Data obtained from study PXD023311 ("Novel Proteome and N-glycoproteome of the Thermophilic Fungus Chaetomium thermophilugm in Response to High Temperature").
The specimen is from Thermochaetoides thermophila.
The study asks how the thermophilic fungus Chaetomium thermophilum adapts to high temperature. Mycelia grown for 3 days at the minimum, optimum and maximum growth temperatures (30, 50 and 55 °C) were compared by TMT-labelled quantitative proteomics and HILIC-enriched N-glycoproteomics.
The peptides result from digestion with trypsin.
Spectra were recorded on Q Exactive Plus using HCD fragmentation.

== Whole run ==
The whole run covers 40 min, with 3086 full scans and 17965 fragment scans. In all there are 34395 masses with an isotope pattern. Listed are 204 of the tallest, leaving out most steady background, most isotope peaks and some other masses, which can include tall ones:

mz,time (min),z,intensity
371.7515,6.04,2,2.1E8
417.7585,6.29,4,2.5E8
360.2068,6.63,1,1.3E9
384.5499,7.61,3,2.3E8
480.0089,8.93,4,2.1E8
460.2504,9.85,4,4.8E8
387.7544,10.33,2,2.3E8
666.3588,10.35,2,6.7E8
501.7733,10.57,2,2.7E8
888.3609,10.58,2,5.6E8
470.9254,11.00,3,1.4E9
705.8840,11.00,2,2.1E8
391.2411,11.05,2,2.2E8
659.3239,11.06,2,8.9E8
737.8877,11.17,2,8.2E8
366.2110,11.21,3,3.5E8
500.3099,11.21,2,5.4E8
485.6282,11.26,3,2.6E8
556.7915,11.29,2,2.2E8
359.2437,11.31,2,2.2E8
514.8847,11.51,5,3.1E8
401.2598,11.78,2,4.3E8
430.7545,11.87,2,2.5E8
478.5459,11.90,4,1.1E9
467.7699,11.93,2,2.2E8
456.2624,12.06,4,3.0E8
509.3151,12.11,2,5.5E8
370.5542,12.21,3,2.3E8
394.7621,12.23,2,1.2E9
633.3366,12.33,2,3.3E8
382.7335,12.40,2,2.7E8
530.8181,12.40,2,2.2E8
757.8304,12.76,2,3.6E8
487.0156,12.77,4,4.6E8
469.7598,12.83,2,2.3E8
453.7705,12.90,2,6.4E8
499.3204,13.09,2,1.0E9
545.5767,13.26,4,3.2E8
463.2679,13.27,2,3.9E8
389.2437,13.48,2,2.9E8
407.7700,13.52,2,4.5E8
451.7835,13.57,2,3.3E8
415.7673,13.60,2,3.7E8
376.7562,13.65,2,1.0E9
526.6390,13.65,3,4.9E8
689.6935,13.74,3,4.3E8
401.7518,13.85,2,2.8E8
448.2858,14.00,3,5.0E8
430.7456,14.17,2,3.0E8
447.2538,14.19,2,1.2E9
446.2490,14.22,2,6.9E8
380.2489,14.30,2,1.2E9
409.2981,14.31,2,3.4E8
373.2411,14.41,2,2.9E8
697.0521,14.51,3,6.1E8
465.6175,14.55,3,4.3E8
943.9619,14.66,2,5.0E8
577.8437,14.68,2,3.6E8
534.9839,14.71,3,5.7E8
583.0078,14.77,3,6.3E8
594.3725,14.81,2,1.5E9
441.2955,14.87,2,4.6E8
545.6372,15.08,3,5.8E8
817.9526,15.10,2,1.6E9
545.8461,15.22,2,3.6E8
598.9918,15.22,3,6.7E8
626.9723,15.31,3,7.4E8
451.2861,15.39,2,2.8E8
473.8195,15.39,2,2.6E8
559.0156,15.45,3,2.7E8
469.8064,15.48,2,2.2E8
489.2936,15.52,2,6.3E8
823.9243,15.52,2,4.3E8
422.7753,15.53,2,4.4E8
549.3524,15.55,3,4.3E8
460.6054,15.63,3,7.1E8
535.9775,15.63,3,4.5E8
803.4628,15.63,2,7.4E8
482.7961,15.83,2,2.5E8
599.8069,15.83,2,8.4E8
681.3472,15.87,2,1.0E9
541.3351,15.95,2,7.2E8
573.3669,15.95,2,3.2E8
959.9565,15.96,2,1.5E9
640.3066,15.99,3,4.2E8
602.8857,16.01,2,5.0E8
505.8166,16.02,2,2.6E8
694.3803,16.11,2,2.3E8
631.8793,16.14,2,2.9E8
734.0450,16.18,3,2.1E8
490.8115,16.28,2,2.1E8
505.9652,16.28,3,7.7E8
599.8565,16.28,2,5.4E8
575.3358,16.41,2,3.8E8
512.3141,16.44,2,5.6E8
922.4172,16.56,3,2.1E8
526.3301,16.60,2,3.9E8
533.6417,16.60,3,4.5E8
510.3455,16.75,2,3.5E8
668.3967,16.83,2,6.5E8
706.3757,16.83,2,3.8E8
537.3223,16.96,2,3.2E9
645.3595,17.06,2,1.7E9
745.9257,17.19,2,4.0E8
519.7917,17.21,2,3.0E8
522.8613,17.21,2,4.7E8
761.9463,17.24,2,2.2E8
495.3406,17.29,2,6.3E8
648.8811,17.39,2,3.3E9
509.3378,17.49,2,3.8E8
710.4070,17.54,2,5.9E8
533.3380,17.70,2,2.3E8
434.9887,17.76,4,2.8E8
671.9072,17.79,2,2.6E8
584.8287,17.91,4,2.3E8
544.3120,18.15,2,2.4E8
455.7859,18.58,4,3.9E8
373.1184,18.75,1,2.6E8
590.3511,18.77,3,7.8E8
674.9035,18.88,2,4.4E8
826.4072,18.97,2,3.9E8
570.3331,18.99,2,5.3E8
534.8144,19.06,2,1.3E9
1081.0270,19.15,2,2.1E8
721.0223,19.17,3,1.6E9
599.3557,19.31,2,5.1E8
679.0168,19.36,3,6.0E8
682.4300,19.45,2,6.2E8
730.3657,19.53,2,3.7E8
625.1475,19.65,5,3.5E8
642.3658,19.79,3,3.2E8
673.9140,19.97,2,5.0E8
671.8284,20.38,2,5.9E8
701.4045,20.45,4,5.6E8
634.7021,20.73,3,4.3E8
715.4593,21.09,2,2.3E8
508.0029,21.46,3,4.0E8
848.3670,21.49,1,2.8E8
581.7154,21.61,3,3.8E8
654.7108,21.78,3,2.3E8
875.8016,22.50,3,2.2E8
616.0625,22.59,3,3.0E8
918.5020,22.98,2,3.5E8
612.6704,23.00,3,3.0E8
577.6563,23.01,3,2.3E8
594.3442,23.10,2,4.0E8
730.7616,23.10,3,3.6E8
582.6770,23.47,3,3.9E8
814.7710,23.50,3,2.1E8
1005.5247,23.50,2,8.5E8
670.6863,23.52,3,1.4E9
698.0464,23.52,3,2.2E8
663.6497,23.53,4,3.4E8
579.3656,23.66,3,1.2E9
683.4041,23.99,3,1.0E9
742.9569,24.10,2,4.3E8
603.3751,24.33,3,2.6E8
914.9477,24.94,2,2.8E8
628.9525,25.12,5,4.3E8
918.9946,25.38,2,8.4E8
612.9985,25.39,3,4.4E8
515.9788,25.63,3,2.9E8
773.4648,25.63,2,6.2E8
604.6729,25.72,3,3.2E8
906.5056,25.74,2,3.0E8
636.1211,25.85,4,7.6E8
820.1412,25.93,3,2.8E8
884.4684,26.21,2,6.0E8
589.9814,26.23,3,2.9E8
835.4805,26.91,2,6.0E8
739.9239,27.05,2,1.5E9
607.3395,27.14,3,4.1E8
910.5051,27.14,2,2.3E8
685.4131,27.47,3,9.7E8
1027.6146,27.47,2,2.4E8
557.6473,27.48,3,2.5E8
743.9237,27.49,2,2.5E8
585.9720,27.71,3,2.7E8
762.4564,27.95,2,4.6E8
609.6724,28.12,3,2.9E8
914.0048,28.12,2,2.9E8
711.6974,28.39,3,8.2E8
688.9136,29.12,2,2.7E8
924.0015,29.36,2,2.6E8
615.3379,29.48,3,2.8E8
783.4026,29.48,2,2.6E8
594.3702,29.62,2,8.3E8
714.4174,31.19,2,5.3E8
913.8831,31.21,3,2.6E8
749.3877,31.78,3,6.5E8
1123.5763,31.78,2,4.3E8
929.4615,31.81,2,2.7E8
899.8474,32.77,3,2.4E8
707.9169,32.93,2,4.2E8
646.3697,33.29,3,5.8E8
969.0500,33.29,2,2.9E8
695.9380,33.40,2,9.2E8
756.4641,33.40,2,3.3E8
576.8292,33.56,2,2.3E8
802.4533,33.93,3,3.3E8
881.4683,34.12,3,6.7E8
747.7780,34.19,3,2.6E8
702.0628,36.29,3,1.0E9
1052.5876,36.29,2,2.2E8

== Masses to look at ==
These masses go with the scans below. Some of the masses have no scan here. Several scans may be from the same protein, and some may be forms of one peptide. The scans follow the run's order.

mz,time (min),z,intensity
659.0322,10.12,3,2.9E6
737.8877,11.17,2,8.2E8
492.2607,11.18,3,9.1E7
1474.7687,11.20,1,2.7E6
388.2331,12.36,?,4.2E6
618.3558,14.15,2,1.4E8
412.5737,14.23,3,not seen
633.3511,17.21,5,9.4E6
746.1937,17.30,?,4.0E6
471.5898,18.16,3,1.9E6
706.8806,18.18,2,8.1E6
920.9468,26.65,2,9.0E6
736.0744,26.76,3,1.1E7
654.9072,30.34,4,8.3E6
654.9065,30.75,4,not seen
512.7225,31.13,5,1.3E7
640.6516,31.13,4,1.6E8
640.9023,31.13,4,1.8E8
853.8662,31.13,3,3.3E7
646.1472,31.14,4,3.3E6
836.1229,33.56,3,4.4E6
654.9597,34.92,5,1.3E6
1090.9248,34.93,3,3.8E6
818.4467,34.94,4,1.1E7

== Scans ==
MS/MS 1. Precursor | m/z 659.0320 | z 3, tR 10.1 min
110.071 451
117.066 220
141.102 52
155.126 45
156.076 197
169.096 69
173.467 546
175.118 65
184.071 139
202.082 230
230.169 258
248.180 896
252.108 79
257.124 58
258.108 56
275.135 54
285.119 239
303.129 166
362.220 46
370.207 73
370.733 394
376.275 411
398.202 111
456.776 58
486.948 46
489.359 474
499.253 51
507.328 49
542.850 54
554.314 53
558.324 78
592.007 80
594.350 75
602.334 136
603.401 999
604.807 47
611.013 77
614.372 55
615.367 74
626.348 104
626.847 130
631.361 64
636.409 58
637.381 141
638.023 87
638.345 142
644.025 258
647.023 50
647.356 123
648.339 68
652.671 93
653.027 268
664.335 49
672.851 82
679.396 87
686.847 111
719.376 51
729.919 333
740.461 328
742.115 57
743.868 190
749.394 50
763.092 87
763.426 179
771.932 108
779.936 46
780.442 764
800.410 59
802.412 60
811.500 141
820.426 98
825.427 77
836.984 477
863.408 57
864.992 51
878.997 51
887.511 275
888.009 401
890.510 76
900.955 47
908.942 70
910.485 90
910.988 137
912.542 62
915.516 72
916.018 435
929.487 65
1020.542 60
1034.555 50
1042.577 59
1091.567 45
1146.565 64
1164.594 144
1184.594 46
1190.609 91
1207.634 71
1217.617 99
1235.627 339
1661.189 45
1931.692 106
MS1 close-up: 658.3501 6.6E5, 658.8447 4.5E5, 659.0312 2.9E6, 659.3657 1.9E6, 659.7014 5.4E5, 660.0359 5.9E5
Peak labels: 603.40 = y3, 489.36 = y2, 110.07 = imm(H), 376.28 = y1, 370.73 = y4²⁺, 1235.63 = b10, 740.46 = y4, 653.03 = precursor-H2O³⁺, 230.17 = whole tag, 743.87 = b12²⁺, 1164.59 = b9, 811.50 = y5, 686.85 = b11²⁺, 1217.62 = b10-H2O, 1207.63 = a10, 912.54 = y6, 800.41 = b13²⁺, 456.78 = y6²⁺, 362.22 = y4-NH3²⁺
Candidate sequences: {"(tmt)-SGTLTTSE(cam)TAHNLK(tmt)": "35%", "none of these": "65%"}

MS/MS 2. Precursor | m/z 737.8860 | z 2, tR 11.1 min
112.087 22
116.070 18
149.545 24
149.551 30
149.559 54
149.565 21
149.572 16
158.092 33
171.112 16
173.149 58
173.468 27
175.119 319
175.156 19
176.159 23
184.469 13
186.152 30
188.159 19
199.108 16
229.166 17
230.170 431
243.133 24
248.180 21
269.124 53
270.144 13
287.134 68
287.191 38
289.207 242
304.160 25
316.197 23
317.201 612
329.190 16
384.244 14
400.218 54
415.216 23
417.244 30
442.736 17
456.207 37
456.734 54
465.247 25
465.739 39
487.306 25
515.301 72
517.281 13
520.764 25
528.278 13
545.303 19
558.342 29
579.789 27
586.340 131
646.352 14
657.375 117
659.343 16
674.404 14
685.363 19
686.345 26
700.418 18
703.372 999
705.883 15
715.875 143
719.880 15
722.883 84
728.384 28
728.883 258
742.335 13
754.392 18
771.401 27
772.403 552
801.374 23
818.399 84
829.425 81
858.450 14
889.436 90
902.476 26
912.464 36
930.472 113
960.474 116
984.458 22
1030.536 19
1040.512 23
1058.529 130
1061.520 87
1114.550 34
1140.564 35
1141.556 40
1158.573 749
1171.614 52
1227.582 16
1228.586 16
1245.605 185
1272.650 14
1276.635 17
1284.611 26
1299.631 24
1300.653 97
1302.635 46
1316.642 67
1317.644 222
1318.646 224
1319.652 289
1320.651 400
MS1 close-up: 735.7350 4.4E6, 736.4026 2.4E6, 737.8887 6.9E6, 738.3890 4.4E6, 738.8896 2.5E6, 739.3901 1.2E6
Peak labels: 703.37 = y6, 1158.57 = y11, 317.20 = b1, 772.40 = b6, 230.17 = whole tag, 175.12 = y1, 728.88 = precursor-H2O²⁺, 289.21 = a1, 586.34 = b4, 1058.53 = b9, 657.38 = b5, 960.47 = y9, 930.47 = b8, 1300.65 = b11, 889.44 = y8, 1061.52 = y10, 818.40 = y7, 829.43 = b7, 515.30 = b3, 287.13 = y2-NH3, 400.22 = y3-NH3, 1171.61 = b10, 1141.56 = y11-NH3, 456.21 = internal PTAAD, 912.46 = b8-H2O, 1140.56 = y11-H2O, 158.09 = y1-NH3, 417.24 = y3, 558.34 = a4, 579.79 = y11²⁺, 902.48 = a8, 686.35 = y6-NH3, 304.16 = y2, 487.31 = a3, 243.13 = internal LE, 1040.51 = b9-H2O, 801.37 = y7-NH3, 112.09 = imm(R-NH3), 545.30 = y4, 1030.54 = a9, 685.36 = y6-H2O, 754.39 = b6-H2O, 199.11 = internal PT, 171.11 = internal PT-CO, 646.35 = y5, 270.14 = internal PTA, 528.28 = y4-NH3
Candidate sequences: {"(tmt)-SPTAADGTQLER": "99%"}

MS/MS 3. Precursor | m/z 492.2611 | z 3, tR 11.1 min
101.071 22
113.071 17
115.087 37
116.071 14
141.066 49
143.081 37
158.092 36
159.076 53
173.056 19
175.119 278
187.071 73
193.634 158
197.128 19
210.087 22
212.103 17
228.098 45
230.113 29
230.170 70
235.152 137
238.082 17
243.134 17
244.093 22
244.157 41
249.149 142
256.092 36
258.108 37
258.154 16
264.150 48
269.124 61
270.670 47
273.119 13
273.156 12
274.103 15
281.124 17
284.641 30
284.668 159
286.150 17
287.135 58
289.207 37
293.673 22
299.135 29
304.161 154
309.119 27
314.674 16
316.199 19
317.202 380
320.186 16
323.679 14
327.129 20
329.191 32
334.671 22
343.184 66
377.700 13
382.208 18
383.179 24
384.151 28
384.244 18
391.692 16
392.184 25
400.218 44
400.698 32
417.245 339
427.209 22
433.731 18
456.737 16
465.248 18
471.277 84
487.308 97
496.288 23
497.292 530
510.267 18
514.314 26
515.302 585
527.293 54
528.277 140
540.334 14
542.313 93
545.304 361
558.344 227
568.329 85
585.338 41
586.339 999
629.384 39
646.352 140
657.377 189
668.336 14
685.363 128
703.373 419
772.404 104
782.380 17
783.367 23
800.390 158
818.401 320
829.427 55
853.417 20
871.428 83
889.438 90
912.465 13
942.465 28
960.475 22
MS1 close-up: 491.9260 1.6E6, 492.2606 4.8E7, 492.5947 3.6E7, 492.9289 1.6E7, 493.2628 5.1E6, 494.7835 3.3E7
The same neutral mass as scan 2, at another charge and at about the same time. Shared peaks include scan 2's y2, y3, y4, y5, y6, y7, y8 and y9.
Peak labels: 586.34 = b4, 515.30 = b3, 497.29 = b3-H2O, 703.37 = y6, 317.20 = b1, 545.30 = y4, 417.25 = y3, 818.40 = y7, 175.12 = y1, 558.34 = a4, 657.38 = b5, 800.39 = y7-H2O, 304.16 = y2, 528.28 = y4-NH3, 646.35 = y5, 685.36 = y6-H2O, 772.40 = b6, 487.31 = a3, 889.44 = y8, 568.33 = b4-H2O, 871.43 = y8-H2O, 187.07 = internal AD, 230.17 = whole tag, 343.18 = y6-H2O²⁺, 287.14 = y2-NH3, 829.43 = b7, 527.29 = y4-H2O, 159.08 = internal GT, 141.07 = internal GT-H2O, 264.15 = y4-H2O²⁺, 400.22 = y3-NH3, 629.38 = a5, 289.21 = a1, 143.08 = internal AA, 115.09 = internal AA-CO, 258.11 = internal AAD, 256.09 = internal DGT-H2O, 158.09 = y1-NH3, 400.70 = y7-H2O²⁺, 230.11 = internal TQ, 942.47 = y9-H2O, 244.09 = internal ADG, 960.48 = y9, 101.07 = imm(Q), 173.06 = internal DG, 286.15 = y2-H2O, 212.10 = internal TQ-H2O, 243.13 = internal LE, 314.67 = y5-H2O²⁺, 274.10 = internal DGT, 323.68 = y5²⁺, 912.47 = b8-H2O, 273.16 = y4²⁺
Candidate sequences: {"(tmt)-SPTAADGTQLER": "99%"}

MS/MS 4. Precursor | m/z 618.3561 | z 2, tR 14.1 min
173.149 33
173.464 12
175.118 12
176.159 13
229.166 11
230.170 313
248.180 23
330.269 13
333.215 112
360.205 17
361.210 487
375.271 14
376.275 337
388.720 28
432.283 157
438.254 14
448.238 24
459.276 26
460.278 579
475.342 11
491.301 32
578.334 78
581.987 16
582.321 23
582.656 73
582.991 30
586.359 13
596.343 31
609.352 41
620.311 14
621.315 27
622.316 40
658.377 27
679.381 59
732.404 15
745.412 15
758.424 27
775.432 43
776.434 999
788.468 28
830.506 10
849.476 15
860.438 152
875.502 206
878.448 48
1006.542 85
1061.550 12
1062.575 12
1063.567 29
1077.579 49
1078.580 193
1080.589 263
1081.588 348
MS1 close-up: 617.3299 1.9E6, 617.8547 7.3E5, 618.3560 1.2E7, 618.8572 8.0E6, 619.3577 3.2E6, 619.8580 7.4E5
Peak labels: 776.43 = y5, 460.28 = b2, 361.21 = b1, 376.28 = y1, 230.17 = whole tag, 875.50 = y6, 432.28 = a2, 860.44 = b6, 333.22 = a1, 578.33 = y3, 679.38 = y4, 609.35 = precursor-H2O²⁺, 491.30 = y2, 388.72 = y5²⁺, 658.38 = b4, 758.42 = y5-H2O, 745.41 = b5, 438.25 = y6²⁺
Candidate sequences: {"(tmt)-MVPTSDK(tmt)": "99%"}

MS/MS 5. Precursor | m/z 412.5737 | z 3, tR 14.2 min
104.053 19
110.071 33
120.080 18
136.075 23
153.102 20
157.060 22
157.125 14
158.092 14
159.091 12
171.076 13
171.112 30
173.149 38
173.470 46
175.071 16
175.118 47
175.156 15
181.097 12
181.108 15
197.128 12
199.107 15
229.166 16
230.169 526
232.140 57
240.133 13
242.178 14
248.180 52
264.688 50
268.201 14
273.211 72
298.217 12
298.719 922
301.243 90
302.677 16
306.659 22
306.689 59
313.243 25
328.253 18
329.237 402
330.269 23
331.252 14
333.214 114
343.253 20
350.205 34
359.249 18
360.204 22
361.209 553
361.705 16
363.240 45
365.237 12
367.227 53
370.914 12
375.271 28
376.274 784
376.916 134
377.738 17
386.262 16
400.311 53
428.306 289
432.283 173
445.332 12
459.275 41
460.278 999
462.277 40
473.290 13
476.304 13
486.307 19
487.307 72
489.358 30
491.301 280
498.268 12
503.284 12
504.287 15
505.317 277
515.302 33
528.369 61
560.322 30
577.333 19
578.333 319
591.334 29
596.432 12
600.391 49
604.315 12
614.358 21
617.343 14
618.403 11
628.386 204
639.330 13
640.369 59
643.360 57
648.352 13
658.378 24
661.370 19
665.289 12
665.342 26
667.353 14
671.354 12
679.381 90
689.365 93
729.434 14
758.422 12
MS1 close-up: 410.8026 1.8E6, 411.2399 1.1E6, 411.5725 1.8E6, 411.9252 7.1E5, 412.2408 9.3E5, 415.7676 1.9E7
Same neutral mass as scan 4, in a different charge state and at about the same time. The peaks in common include scan 4's b1, b2, b4, y1, y2, y3 and y4.
Peak labels: 460.28 = b2, 376.27 = y1, 361.21 = b1, 230.17 = whole tag, 578.33 = y3, 491.30 = y2, 432.28 = a2, 333.21 = a1, 679.38 = y4, 640.37 = b4-H2O, 171.11 = internal PT-CO, 560.32 = y3-H2O, 658.38 = b4, 661.37 = y4-H2O, 104.05 = imm(M), 359.25 = y1-NH3, 199.11 = internal PT, 473.29 = y2-H2O, 181.10 = internal PT-H2O, 758.42 = y5-H2O, 197.13 = internal VP
Candidate sequences: {"(tmt)-MVPTSDK(tmt)": "99%"}

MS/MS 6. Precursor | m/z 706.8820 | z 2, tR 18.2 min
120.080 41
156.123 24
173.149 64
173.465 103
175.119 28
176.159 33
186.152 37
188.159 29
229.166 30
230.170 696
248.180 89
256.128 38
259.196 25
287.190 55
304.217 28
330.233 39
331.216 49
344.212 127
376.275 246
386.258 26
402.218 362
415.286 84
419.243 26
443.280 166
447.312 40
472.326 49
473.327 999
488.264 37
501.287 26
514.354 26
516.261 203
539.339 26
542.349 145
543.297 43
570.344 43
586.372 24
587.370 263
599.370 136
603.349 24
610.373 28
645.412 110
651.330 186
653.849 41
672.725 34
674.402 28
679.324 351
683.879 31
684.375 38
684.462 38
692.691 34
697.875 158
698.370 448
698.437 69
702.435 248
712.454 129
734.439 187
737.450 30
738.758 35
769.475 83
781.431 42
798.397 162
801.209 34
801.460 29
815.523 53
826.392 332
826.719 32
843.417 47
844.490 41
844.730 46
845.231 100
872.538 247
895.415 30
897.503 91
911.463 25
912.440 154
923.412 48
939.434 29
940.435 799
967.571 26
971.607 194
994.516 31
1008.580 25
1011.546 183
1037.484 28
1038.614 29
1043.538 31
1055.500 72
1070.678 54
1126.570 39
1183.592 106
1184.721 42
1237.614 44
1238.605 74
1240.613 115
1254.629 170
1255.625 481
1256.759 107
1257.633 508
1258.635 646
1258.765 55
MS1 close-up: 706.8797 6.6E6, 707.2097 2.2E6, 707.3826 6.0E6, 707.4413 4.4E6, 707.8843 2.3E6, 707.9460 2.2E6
Peak labels: 473.33 = y2, 940.44 = b6, 230.17 = whole tag, 698.37 = precursor-NH3²⁺, 402.22 = b2, 679.32 = b4, 826.39 = b5, 587.37 = y3, 376.28 = y1, 516.26 = b3, 734.44 = y4, 651.33 = a4, 1011.55 = y6, 798.40 = a5, 697.88 = precursor-H2O²⁺, 912.44 = a6, 897.50 = y5, 287.19 = b1, 923.41 = b6-NH3, 570.34 = y3-NH3, 120.08 = imm(F), 1126.57 = y7, 488.26 = a3, 994.52 = y6-NH3, 1037.48 = b7, 259.20 = a1
Candidate sequences: {"(tmt)-GDNYFNPK(tmt)": "99%"}

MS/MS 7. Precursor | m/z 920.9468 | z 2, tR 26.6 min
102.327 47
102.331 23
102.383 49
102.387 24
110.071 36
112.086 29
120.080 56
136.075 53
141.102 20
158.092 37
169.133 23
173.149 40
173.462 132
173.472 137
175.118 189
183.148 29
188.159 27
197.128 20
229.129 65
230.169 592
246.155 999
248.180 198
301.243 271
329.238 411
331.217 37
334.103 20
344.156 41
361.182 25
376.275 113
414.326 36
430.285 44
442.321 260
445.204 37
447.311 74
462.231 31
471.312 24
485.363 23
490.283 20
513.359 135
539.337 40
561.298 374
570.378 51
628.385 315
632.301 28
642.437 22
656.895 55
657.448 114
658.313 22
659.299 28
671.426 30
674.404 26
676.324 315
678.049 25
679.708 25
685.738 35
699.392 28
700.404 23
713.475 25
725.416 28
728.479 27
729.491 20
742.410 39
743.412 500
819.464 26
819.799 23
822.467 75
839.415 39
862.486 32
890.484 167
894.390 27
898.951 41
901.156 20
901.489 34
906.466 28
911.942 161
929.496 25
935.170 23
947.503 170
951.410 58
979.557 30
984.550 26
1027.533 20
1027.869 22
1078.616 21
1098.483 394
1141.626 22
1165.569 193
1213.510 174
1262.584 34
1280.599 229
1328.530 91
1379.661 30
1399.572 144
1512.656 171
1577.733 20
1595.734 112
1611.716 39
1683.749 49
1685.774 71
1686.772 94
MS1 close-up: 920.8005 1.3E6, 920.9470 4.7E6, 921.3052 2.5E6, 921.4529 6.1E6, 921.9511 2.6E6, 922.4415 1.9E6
Peak labels: 246.16 = y2, 230.17 = whole tag, 743.41 = b5, 329.24 = b1, 1098.48 = y9, 561.30 = y5, 628.39 = b4, 676.32 = y6, 301.24 = a1, 442.32 = b2, 1280.60 = b9, 1165.57 = b8, 175.12 = y1, 1213.51 = y10, 1512.66 = y13, 947.50 = b7, 890.48 = b6, 911.94 = precursor-H2O²⁺, 1399.57 = y12, 513.36 = b3, 1595.73 = b12, 1328.53 = y11, 229.13 = y2-NH3, 951.41 = y8, 120.08 = imm(F), 344.16 = y3-NH3, 445.20 = y4-NH3, 158.09 = y1-NH3, 414.33 = a2, 1262.58 = b9-H2O, 862.49 = a6, 462.23 = y4, 1379.66 = b10, 112.09 = imm(R-NH3), 659.30 = y6-NH3, 894.39 = y7, 361.18 = y3, 929.50 = b7-H2O, 485.36 = a3, 658.31 = y6-H2O, 334.10 = internal W(diox)D, 1577.73 = b12-H2O
Candidate sequences: {"(tmt)-VLADDFGW(diox)DVTDAR": "90%"}

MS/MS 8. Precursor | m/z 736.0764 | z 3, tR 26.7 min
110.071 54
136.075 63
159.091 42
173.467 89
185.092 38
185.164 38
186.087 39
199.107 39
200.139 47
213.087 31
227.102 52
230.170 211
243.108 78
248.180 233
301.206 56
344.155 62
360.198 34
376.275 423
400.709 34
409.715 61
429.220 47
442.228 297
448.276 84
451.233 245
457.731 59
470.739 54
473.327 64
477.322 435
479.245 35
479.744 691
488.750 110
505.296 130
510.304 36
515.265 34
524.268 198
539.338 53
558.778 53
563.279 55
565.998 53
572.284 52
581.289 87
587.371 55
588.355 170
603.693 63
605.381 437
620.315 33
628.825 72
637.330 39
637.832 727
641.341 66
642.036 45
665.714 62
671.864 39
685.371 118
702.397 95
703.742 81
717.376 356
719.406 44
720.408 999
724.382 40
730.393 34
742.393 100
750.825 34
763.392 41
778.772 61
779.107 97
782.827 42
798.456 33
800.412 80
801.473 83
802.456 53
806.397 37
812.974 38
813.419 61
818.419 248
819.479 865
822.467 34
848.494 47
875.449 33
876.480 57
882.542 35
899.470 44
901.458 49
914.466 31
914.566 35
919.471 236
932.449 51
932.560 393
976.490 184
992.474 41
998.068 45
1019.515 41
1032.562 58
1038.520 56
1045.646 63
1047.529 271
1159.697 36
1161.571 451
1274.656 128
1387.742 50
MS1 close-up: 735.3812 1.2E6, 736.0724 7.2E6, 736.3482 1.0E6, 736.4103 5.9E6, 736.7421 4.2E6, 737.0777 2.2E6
Peak labels: 720.41 = y4, 819.48 = y5, 1161.57 = b10, 605.38 = y3, 477.32 = y2, 376.28 = y1, 932.56 = y6, 717.38 = b5, 1047.53 = b9, 818.42 = b6, 919.47 = b7, 230.17 = whole tag, 976.49 = b8, 588.36 = y3-NH3, 505.30 = b3, 1274.66 = b11, 702.40 = y4-H2O, 448.28 = b2, 801.47 = y5-H2O, 800.41 = b6-H2O, 243.11 = internal GAN, 1045.65 = y7, 344.16 = internal TGAN, 301.21 = b1, 587.37 = y3-H2O, 802.46 = y5-NH3, 1387.74 = b12, 901.46 = b7-H2O, 186.09 = internal AN, 185.09 = internal PD-CO, 1159.70 = y8, 730.39 = precursor-NH3³⁺, 213.09 = internal PD
Candidate sequences: {"(tmt)-AFGPDTTGANLLVDQTK(tmt)": "99%"}

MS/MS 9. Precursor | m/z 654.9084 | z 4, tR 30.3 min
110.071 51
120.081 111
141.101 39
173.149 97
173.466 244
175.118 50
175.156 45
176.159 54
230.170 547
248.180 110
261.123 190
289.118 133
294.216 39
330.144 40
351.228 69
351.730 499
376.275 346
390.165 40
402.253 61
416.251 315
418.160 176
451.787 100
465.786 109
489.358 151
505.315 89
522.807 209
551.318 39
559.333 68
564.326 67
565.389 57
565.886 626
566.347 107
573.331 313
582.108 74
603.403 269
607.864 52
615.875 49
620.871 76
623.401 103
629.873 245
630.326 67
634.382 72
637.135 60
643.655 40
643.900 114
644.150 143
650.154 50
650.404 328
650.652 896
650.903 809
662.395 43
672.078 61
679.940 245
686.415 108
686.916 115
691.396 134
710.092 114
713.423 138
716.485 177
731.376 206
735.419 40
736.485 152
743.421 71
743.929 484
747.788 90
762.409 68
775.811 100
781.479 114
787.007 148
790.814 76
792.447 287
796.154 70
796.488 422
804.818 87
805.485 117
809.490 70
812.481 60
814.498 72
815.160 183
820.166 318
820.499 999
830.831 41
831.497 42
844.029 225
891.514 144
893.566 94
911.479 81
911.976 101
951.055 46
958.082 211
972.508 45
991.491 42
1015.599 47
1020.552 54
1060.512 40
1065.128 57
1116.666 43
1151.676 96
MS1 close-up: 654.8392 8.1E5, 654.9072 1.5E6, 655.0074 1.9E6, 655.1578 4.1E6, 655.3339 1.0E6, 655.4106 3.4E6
Peak labels: 650.65 = precursor-NH3⁴⁺, 650.90 = precursor-NH3⁴⁺ 13C, 230.17 = whole tag, 351.73 = b2²⁺, 376.28 = y1, 650.40 = precursor-H2O⁴⁺, 416.25 = b3²⁺, 573.33 = b6²⁺, 603.40 = y3, 629.87 = b7²⁺, 679.94 = y7²⁺, 844.03 = y10²⁺, 958.08 = y12²⁺, 522.81 = b5²⁺, 716.49 = y4, 736.49 = y8²⁺, 489.36 = y2, 787.01 = y9²⁺, 686.92 = b8²⁺ 13C, 710.09 = b12³⁺, 465.79 = b4²⁺, 686.42 = b8²⁺, 623.40 = y6²⁺, 893.57 = y11²⁺, 747.79 = b13³⁺, 620.87 = b7-H2O²⁺, 634.38 = b10³⁺, 564.33 = b6-H2O²⁺, 672.08 = b11³⁺, 1015.60 = y13²⁺, 831.50 = b3, 294.22 = b1²⁺
Candidate sequences: {"(tmt)-K(tmt)DEVNTLLD(cam)K(tmt)LNLK(tmt)": "65%", "none of these": "35%"}

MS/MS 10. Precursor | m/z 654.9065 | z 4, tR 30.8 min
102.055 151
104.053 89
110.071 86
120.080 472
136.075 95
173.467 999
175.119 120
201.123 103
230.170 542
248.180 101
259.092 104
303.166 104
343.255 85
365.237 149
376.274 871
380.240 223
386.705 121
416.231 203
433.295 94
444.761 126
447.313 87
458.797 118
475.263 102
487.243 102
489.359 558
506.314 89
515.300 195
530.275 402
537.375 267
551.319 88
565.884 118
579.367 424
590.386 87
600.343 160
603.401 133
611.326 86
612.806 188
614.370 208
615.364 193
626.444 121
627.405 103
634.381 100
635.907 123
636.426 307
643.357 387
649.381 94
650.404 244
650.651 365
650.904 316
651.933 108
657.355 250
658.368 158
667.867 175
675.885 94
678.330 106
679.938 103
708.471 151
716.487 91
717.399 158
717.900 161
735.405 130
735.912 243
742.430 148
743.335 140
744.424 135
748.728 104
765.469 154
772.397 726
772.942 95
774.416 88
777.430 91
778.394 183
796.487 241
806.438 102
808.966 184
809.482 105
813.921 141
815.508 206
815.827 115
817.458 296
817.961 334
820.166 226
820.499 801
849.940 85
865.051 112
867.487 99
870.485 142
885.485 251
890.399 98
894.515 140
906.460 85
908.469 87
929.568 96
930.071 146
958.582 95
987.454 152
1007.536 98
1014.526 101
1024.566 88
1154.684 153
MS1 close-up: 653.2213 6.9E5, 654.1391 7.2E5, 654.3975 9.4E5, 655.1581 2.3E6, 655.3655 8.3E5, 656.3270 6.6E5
Peak labels: 376.27 = y1, 489.36 = y2, 230.17 = whole tag, 650.65 = precursor-NH3⁴⁺, 650.90 = precursor-NH3⁴⁺ 13C, 537.38 = y5²⁺, 650.40 = precursor-H2O⁴⁺, 380.24 = b2²⁺, 815.51 = y10²⁺, 102.06 = imm(E), 930.07 = y12²⁺ 13C, 603.40 = y3, 444.76 = b3²⁺, 865.05 = y11²⁺, 634.38 = b10³⁺, 929.57 = y12²⁺, 649.38 = b7-H2O²⁺, 716.49 = y4, 551.32 = b5²⁺
Candidate sequences: {"(tmt)-K(tmt)D(cam)EVNTLLDK(tmt)LNLK(tmt)": "75%", "none of these": "25%"}

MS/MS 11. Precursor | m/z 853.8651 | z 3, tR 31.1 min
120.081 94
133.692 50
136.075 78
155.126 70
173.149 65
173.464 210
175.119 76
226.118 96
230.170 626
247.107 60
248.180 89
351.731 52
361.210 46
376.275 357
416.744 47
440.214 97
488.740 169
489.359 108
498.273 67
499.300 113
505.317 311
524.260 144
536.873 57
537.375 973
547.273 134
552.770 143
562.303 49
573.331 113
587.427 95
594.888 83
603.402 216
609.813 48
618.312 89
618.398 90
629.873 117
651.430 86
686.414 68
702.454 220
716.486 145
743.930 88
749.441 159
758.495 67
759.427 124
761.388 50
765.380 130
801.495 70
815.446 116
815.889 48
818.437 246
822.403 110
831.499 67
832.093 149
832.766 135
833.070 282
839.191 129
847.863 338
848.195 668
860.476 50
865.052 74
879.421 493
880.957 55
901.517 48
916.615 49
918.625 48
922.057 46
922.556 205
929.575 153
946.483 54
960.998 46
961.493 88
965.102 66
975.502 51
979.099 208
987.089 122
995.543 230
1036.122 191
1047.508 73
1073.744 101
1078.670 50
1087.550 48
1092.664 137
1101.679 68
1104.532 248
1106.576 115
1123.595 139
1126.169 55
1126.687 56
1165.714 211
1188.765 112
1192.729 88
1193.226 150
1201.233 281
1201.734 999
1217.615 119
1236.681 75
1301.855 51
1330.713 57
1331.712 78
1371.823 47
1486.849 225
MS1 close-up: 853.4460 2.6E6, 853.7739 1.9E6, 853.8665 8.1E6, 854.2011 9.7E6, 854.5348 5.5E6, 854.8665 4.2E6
Peak labels: 537.38 = y5²⁺, 848.20 = precursor-NH3³⁺, 230.17 = whole tag, 376.28 = y1, 847.86 = precursor-H2O³⁺, 1486.85 = b9, 702.45 = b2, 603.40 = y3, 979.10 = b11²⁺, 922.56 = b10²⁺, 1036.12 = b12²⁺, 929.58 = y12²⁺, 716.49 = y4, 1092.66 = b13²⁺, 987.09 = y13²⁺, 629.87 = b7²⁺, 573.33 = b6²⁺, 1188.77 = y6, 489.36 = y2, 1073.74 = y5, 587.43 = b1, 743.93 = b9²⁺, 651.43 = y7²⁺, 594.89 = y6²⁺, 865.05 = y11²⁺, 686.41 = b8²⁺, 831.50 = b3, 758.50 = y9²⁺, 351.73 = b2²⁺, 1301.86 = y7, 1371.82 = b8
Candidate sequences: {"(tmt)-K(tmt)DEVNTLLDK(tmt)LNLK(tmt)": "99%"}

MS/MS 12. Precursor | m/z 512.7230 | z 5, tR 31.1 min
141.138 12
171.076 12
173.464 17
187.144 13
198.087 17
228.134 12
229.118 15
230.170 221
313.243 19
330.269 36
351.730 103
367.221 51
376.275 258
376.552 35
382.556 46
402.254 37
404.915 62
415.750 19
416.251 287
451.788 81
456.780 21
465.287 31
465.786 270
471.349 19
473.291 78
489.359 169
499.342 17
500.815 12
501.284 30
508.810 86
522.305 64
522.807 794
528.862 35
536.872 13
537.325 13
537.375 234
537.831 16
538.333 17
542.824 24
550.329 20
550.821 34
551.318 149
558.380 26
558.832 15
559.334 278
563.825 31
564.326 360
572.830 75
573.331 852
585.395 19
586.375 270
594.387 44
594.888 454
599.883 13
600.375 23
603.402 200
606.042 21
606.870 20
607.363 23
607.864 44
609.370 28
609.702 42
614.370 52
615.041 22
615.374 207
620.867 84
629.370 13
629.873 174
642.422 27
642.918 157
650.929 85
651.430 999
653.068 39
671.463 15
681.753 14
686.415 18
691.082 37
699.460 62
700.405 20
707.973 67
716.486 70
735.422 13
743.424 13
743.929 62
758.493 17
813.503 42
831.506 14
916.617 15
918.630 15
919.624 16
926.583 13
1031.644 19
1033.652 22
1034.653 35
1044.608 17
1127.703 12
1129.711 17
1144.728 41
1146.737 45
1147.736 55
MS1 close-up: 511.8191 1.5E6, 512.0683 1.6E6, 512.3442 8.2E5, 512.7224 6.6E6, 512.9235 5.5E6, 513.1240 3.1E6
Same neutral mass as scan 11, in a different charge state and at about the same time. Recurring here: that scan's y1, y2, y3, y4, y5²⁺, y6²⁺, y7²⁺ and y9²⁺.
Peak labels: 651.43 = y7²⁺, 573.33 = b6²⁺, 522.81 = b5²⁺, 594.89 = y6²⁺, 564.33 = b6-H2O²⁺, 416.25 = b3²⁺, 465.79 = b4²⁺, 586.38 = y3-NH3, 376.28 = y1, 537.38 = y5²⁺, 230.17 = whole tag, 615.37 = b10³⁺, 603.40 = y3, 629.87 = b7²⁺, 489.36 = y2, 642.92 = y7-NH3²⁺, 351.73 = b2²⁺, 620.87 = b7-H2O²⁺, 473.29 = internal DK(tmt), 716.49 = y4, 707.97 = y8²⁺, 699.46 = y4-NH3, 743.93 = b9²⁺, 653.07 = b11³⁺, 691.08 = b12³⁺, 528.86 = y5-NH3²⁺, 642.42 = y7-H2O²⁺, 456.78 = b4-H2O²⁺, 585.40 = y3-H2O, 471.35 = y2-H2O, 686.42 = b8²⁺, 1044.61 = b5, 758.49 = y9²⁺, 229.12 = internal EV, 228.13 = internal LN
Candidate sequences: {"(tmt)-K(tmt)DEVNTLLDK(tmt)LNLK(tmt)": "99%"}

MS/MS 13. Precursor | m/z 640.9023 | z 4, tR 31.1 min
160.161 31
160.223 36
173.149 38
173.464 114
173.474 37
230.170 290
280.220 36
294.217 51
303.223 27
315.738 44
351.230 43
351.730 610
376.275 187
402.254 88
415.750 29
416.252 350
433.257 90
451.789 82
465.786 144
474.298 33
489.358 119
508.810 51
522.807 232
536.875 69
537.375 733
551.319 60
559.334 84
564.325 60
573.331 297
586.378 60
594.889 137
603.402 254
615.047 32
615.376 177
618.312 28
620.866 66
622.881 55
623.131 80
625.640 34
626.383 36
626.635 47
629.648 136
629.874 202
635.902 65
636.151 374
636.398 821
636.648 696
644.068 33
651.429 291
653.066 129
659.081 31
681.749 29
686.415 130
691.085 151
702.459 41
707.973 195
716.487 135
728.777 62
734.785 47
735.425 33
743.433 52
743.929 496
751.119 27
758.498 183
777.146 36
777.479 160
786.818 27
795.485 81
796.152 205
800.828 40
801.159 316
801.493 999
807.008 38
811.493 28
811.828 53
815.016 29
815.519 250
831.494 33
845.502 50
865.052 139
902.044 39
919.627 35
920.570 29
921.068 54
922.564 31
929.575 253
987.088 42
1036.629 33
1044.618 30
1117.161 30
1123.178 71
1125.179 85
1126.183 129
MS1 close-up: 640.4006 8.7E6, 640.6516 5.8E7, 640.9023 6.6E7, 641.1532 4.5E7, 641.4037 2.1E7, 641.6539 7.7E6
Peak labels: 636.40 = precursor-NH3⁴⁺, 537.38 = y5²⁺, 636.65 = precursor-NH3⁴⁺ 13C, 351.73 = b2²⁺, 743.93 = b9²⁺, 636.15 = precursor-H2O⁴⁺, 416.25 = b3²⁺, 573.33 = b6²⁺, 651.43 = y7²⁺, 230.17 = whole tag, 603.40 = y3, 929.58 = y12²⁺, 815.52 = y10²⁺, 522.81 = b5²⁺, 629.87 = b7²⁺, 707.97 = y8²⁺, 376.28 = y1, 758.50 = y9²⁺, 615.38 = b10³⁺, 691.09 = b12³⁺, 465.79 = b4²⁺, 865.05 = y11²⁺, 594.89 = y6²⁺, 716.49 = y4, 686.42 = b8²⁺, 653.07 = b11³⁺, 489.36 = y2, 620.87 = b7-H2O²⁺, 728.78 = b13³⁺, 586.38 = y3-NH3, 564.33 = b6-H2O²⁺, 921.07 = y12-NH3²⁺, 294.22 = b1²⁺, 987.09 = y13²⁺, 702.46 = b2, 807.01 = y10-NH3²⁺, 831.49 = b3, 922.56 = b10²⁺, 920.57 = y12-H2O²⁺
Candidate sequences: {"(tmt)-K(tmt)DEVNTLLDK(tmt)LNLK(tmt) as its M+1 isotope": "99%"}

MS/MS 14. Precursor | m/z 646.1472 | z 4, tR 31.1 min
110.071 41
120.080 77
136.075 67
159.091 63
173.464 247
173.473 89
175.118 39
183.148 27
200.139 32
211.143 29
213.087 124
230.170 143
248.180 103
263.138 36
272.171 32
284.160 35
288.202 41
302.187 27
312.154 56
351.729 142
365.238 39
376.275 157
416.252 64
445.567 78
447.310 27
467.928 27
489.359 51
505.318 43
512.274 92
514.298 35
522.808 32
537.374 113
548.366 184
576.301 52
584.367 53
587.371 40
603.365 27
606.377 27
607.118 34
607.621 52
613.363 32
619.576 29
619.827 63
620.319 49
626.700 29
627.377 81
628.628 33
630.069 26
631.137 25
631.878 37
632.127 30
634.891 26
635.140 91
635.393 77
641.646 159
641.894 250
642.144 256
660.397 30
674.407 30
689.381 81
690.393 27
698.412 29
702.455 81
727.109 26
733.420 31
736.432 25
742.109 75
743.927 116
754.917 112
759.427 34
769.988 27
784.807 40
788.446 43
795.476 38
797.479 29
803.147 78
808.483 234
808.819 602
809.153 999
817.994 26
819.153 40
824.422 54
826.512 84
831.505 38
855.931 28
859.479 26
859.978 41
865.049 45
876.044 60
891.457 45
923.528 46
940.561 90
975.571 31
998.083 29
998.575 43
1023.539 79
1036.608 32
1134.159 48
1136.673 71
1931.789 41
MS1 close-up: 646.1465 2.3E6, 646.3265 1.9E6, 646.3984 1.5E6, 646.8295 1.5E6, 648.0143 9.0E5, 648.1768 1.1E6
Compared with scan 12, the neutral mass is about 21.98 Da heavier. Shared peaks include that scan's b2²⁺, b3²⁺, b5²⁺, y1, y2 and y5²⁺. Moved by the same mass, divided by the ion's charge: that scan's b9²⁺ to 754.92, b11³⁺ to 660.40, b12³⁺ to 698.41.
Peak labels: 642.14 = precursor-NH3⁴⁺ 13C, 641.89 = precursor-NH3⁴⁺, 641.65 = precursor-H2O⁴⁺, 376.28 = y1, 230.17 = whole tag, 351.73 = b2²⁺, 537.37 = y5²⁺, 754.92 = b9²⁺, 940.56 = y12²⁺, 826.51 = y10²⁺, 627.38 = y12³⁺, 702.46 = b2, 416.25 = b3²⁺, 876.04 = y11²⁺, 584.37 = y11³⁺, 489.36 = y2, 831.51 = b3, 514.30 = b5-NH3²⁺, 522.81 = b5²⁺, 660.40 = b11³⁺, 998.08 = y13²⁺, 698.41 = b12³⁺, 817.99 = y10-NH3²⁺
Candidate sequences: {"(tmt)-K(tmt)DEVNTLLDK(tmt)LNLK(tmt) + a sodium ion in place of a proton (+21.982 Da) (site open)": "90%"}

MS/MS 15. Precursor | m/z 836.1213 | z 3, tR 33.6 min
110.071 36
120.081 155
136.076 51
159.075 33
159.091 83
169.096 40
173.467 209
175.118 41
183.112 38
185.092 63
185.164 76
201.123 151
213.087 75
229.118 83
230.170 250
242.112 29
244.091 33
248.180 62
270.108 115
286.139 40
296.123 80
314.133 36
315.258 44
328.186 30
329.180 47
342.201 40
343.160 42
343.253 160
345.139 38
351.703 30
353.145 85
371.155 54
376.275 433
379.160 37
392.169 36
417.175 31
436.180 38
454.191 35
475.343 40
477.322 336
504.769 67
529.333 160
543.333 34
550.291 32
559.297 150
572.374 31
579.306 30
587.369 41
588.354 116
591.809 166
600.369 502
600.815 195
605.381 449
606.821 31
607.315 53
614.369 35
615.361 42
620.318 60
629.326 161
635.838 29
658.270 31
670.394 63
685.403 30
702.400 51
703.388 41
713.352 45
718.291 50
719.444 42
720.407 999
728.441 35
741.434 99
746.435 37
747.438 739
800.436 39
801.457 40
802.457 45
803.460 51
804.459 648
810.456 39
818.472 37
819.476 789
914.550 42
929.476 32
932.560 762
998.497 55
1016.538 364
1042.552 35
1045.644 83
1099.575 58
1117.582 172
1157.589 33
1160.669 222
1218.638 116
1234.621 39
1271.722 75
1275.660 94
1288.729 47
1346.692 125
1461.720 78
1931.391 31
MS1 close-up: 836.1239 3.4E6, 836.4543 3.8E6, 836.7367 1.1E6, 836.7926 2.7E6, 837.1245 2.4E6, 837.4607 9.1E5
Compared with scan 8, this peptide measures about 300.13 Da heavier. Shared peaks include that scan's y1, y2, y3, y4, y5, y6 and y7. Shifted by that mass: that scan's b10 to 1461.72 (b12 here).
Peak labels: 720.41 = y4, 819.48 = y5, 932.56 = y6, 747.44 = b4, 804.46 = b5, 600.37 = b3, 605.38 = y3, 376.28 = y1, 1016.54 = b7, 477.32 = y2, 230.17 = whole tag, 1160.67 = y8, 1117.58 = b8, 529.33 = b2, 343.25 = b1, 120.08 = imm(F), 201.12 = internal N(deam)L-CO, 1346.69 = b11, 1218.64 = b9, 588.35 = y3-NH3, 270.11 = internal GPD, 1275.66 = b10, 1045.64 = y7, 229.12 = internal N(deam)L, 159.09 = imm(W), 296.12 = internal PDT-H2O, 1461.72 = b12, 213.09 = internal PD, 185.09 = internal PD-CO, 1099.58 = b8-H2O, 371.16 = internal GPDT, 702.40 = y4-H2O, 1288.73 = y10, 802.46 = y5-NH3, 315.26 = a1, 914.55 = y6-H2O, 343.16 = internal VDQ, 719.44 = a4, 587.37 = y3-H2O, 703.39 = y4-NH3, 342.20 = internal N(deam)LL, 345.14 = internal DQT, 314.13 = internal PDT, 159.08 = internal TG, 244.09 = internal DQ, 572.37 = a3, 417.18 = internal FGPD, 328.19 = internal LVD, 351.70 = y4-H2O²⁺
Candidate sequences: {"(tmt)-IWAFGPDTTGAN(deam)LLVDQTK(tmt)": "99%"}

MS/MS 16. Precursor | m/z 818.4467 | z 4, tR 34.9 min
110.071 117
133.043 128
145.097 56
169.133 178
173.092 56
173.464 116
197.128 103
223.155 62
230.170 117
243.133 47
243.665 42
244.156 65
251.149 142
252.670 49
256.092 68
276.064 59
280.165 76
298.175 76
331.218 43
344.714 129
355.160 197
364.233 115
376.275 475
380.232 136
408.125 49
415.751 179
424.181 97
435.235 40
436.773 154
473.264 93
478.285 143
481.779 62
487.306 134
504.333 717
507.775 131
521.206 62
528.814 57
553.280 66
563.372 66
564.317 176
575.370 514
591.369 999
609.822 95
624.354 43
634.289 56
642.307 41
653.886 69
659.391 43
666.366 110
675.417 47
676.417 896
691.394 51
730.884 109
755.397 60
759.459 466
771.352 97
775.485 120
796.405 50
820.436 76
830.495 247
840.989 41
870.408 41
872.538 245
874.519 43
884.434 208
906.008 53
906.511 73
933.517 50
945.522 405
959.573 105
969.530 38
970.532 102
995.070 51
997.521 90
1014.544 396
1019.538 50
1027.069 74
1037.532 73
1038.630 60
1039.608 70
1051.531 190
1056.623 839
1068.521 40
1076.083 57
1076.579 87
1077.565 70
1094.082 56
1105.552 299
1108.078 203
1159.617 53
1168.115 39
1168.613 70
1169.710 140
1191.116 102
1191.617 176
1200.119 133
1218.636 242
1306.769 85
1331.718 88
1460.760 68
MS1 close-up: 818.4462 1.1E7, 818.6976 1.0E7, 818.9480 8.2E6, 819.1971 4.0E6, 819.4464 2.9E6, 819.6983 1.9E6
Peak labels: 591.37 = b3, 676.42 = y4, 1056.62 = y8, 504.33 = y2, 575.37 = y3, 376.28 = y1, 759.46 = b5, 945.52 = b7, 1105.55 = b8, 830.50 = b6, 872.54 = y6, 1218.64 = b9, 1108.08 = b17²⁺, 355.16 = internal PAAD, 1051.53 = b16²⁺, 169.13 = internal PV-CO, 1191.62 = b19-H2O²⁺ 13C, 436.77 = y6²⁺, 478.29 = b2, 251.15 = internal LH, 1169.71 = y9, 487.31 = y2-NH3, 1200.12 = b19²⁺, 133.04 = imm(C(cam)), 775.49 = y5, 230.17 = whole tag, 110.07 = imm(H), 364.23 = internal ILH, 959.57 = y7, 197.13 = internal PV, 1191.12 = b19-H2O²⁺, 970.53 = y15²⁺, 1331.72 = b10, 1306.77 = y10, 280.17 = internal LPS-H2O, 298.18 = internal LPS, 1027.07 = y16²⁺, 906.51 = y14²⁺ 13C, 1077.57 = a8, 653.89 = y10²⁺, 1460.76 = b11, 563.37 = a3, 244.16 = y2-NH3²⁺, 521.21 = internal LEMM(ox), 223.16 = internal LH-CO, 276.06 = internal DC(cam), 528.81 = y8²⁺, 145.10 = internal TA-CO, 173.09 = internal TA, 906.01 = y14²⁺, 995.07 = y16-CH4SO²⁺, 252.67 = y2²⁺, 408.13 = internal EMM(ox), 243.13 = internal LE, 331.22 = b1, 659.39 = y4-NH3, 435.24 = internal HLPS
Candidate sequences: {"(tmt)-TFLPAADC(cam)LLEMM(ox)ILHLPSPVTAQK(tmt)": "85%", "(tmt)-TFLPAADC(cam)LLEM(ox)MILHLPSPVTAQK(tmt)": "15%"}
The site of the modification is ambiguous.

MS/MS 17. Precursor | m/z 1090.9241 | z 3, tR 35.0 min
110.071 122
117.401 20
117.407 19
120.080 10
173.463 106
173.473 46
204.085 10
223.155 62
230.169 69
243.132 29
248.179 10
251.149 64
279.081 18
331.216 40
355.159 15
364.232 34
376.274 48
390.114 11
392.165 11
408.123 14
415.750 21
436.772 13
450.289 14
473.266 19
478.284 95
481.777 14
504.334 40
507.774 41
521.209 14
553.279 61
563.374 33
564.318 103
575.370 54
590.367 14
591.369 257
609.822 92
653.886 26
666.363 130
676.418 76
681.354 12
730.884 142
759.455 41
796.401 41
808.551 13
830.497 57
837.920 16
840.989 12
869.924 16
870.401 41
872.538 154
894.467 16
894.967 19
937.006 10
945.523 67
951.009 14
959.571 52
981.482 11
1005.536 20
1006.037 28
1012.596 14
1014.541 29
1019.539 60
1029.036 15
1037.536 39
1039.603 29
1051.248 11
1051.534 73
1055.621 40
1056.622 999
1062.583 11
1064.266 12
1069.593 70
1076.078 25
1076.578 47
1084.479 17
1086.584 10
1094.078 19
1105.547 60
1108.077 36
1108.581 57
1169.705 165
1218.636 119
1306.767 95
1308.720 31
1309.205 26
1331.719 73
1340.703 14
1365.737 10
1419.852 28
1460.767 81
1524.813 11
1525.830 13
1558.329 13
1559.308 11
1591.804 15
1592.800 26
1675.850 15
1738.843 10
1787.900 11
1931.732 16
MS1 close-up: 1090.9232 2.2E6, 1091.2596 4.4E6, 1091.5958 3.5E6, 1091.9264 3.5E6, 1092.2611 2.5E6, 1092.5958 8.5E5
Same neutral mass as scan 16, at another charge and at about the same time. The peaks in common include scan 16's y4, y6, y6²⁺, y7, y8, y9, y10 and y10²⁺.
Peak labels: 1056.62 = y8, 591.37 = b3, 1169.71 = y9, 872.54 = y6, 110.07 = imm(H), 1218.64 = b9, 478.28 = b2, 1306.77 = y10, 1460.77 = b11, 676.42 = y4, 1331.72 = b10, 1051.53 = b16²⁺, 1069.59 = precursor-CH4SO³⁺, 230.17 = whole tag, 945.52 = b7, 251.15 = internal LH, 223.16 = internal LH-CO, 1105.55 = b8, 1108.58 = b17²⁺ 13C, 830.50 = b6, 575.37 = y3, 959.57 = y7, 376.27 = y1, 759.46 = b5, 331.22 = b1, 504.33 = y2, 1108.08 = b17²⁺, 364.23 = internal ILH, 563.37 = a3, 1039.60 = y8-NH3, 243.13 = internal LE, 1419.85 = y11, 653.89 = y10²⁺, 1592.80 = b12 13C, 279.08 = internal MM(ox), 1591.80 = b12, 355.16 = internal PAAD, 521.21 = internal LEMM(ox), 408.12 = internal EMM(ox), 450.29 = a2, 1340.70 = y22²⁺, 436.77 = y6²⁺, 390.11 = internal EMM(ox)-H2O, 392.17 = internal MM(ox)I, 120.08 = imm(F), 1738.84 = b13
Candidate sequences: {"(tmt)-TFLPAADC(cam)LLEMM(ox)ILHLPSPVTAQK(tmt)": "98%"}

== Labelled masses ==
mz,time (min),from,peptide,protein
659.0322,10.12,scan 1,(tmt)-SGTLTTSE(cam)TAHNLK(tmt) (only a guess),"Elongation factor 2 (G0S5T7), if the peptide is right"
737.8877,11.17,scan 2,(tmt)-SPTAADGTQLER,Elongation factor 2 (G0S5T7)
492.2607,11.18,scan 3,(tmt)-SPTAADGTQLER,Elongation factor 2 (G0S5T7)
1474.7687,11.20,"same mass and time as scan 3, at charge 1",(tmt)-SPTAADGTQLER,Elongation factor 2 (G0S5T7)
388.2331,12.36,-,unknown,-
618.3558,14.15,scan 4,(tmt)-MVPTSDK(tmt),Elongation factor 2 (G0S5T7)
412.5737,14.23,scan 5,(tmt)-MVPTSDK(tmt),Elongation factor 2 (G0S5T7)
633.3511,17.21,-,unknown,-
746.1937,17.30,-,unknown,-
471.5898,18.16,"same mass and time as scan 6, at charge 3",(tmt)-GDNYFNPK(tmt),Elongation factor 2 (G0S5T7)
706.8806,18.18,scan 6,(tmt)-GDNYFNPK(tmt),Elongation factor 2 (G0S5T7)
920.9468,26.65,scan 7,(tmt)-VLADDFGW(diox)DVTDAR,Elongation factor 2 (G0S5T7)
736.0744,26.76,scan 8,(tmt)-AFGPDTTGANLLVDQTK(tmt),Elongation factor 2 (G0S5T7)
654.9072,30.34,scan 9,(tmt)-K(tmt)DEVNTLLD(cam)K(tmt)LNLK(tmt) (uncertain),"Elongation factor 2 (G0S5T7), if the peptide is right"
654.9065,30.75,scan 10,(tmt)-K(tmt)D(cam)EVNTLLDK(tmt)LNLK(tmt) (uncertain),"Elongation factor 2 (G0S5T7), if the peptide is right"
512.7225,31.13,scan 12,(tmt)-K(tmt)DEVNTLLDK(tmt)LNLK(tmt),Elongation factor 2 (G0S5T7)
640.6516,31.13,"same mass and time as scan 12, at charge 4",(tmt)-K(tmt)DEVNTLLDK(tmt)LNLK(tmt),Elongation factor 2 (G0S5T7)
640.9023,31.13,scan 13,(tmt)-K(tmt)DEVNTLLDK(tmt)LNLK(tmt) as its M+1 isotope,Elongation factor 2 (G0S5T7)
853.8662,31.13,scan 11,(tmt)-K(tmt)DEVNTLLDK(tmt)LNLK(tmt),Elongation factor 2 (G0S5T7)
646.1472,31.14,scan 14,"(tmt)-K(tmt)DEVNTLLDK(tmt)LNLK(tmt), carrying a sodium ion in place of a proton (+21.982 Da) at an undetermined site",Elongation factor 2 (G0S5T7)
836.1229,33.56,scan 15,(tmt)-IWAFGPDTTGAN(deam)LLVDQTK(tmt),Elongation factor 2 (G0S5T7)
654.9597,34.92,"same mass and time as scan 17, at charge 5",(tmt)-TFLPAADC(cam)LLEMM(ox)ILHLPSPVTAQK(tmt),Elongation factor 2 (G0S5T7)
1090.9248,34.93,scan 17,(tmt)-TFLPAADC(cam)LLEMM(ox)ILHLPSPVTAQK(tmt),Elongation factor 2 (G0S5T7)
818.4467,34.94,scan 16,(tmt)-TFLPAADC(cam)LLEMM(ox)ILHLPSPVTAQK(tmt) (site uncertain),Elongation factor 2 (G0S5T7)

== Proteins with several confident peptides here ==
- Scans 2, 3, 4, 5, 6, 7, 8, 11, 12, 13, 14, 15, 16 and 17: 8 peptides of Elongation factor 2 (CTHT_0033570, G0S5T7, Chaetomium thermophilum). These scans cover residues 248-255, 262-273, 295-308, 328-352, 387-393, 620-633 and 635-653 of its 845 residues. Scans 1, 9 and 10 may belong here too.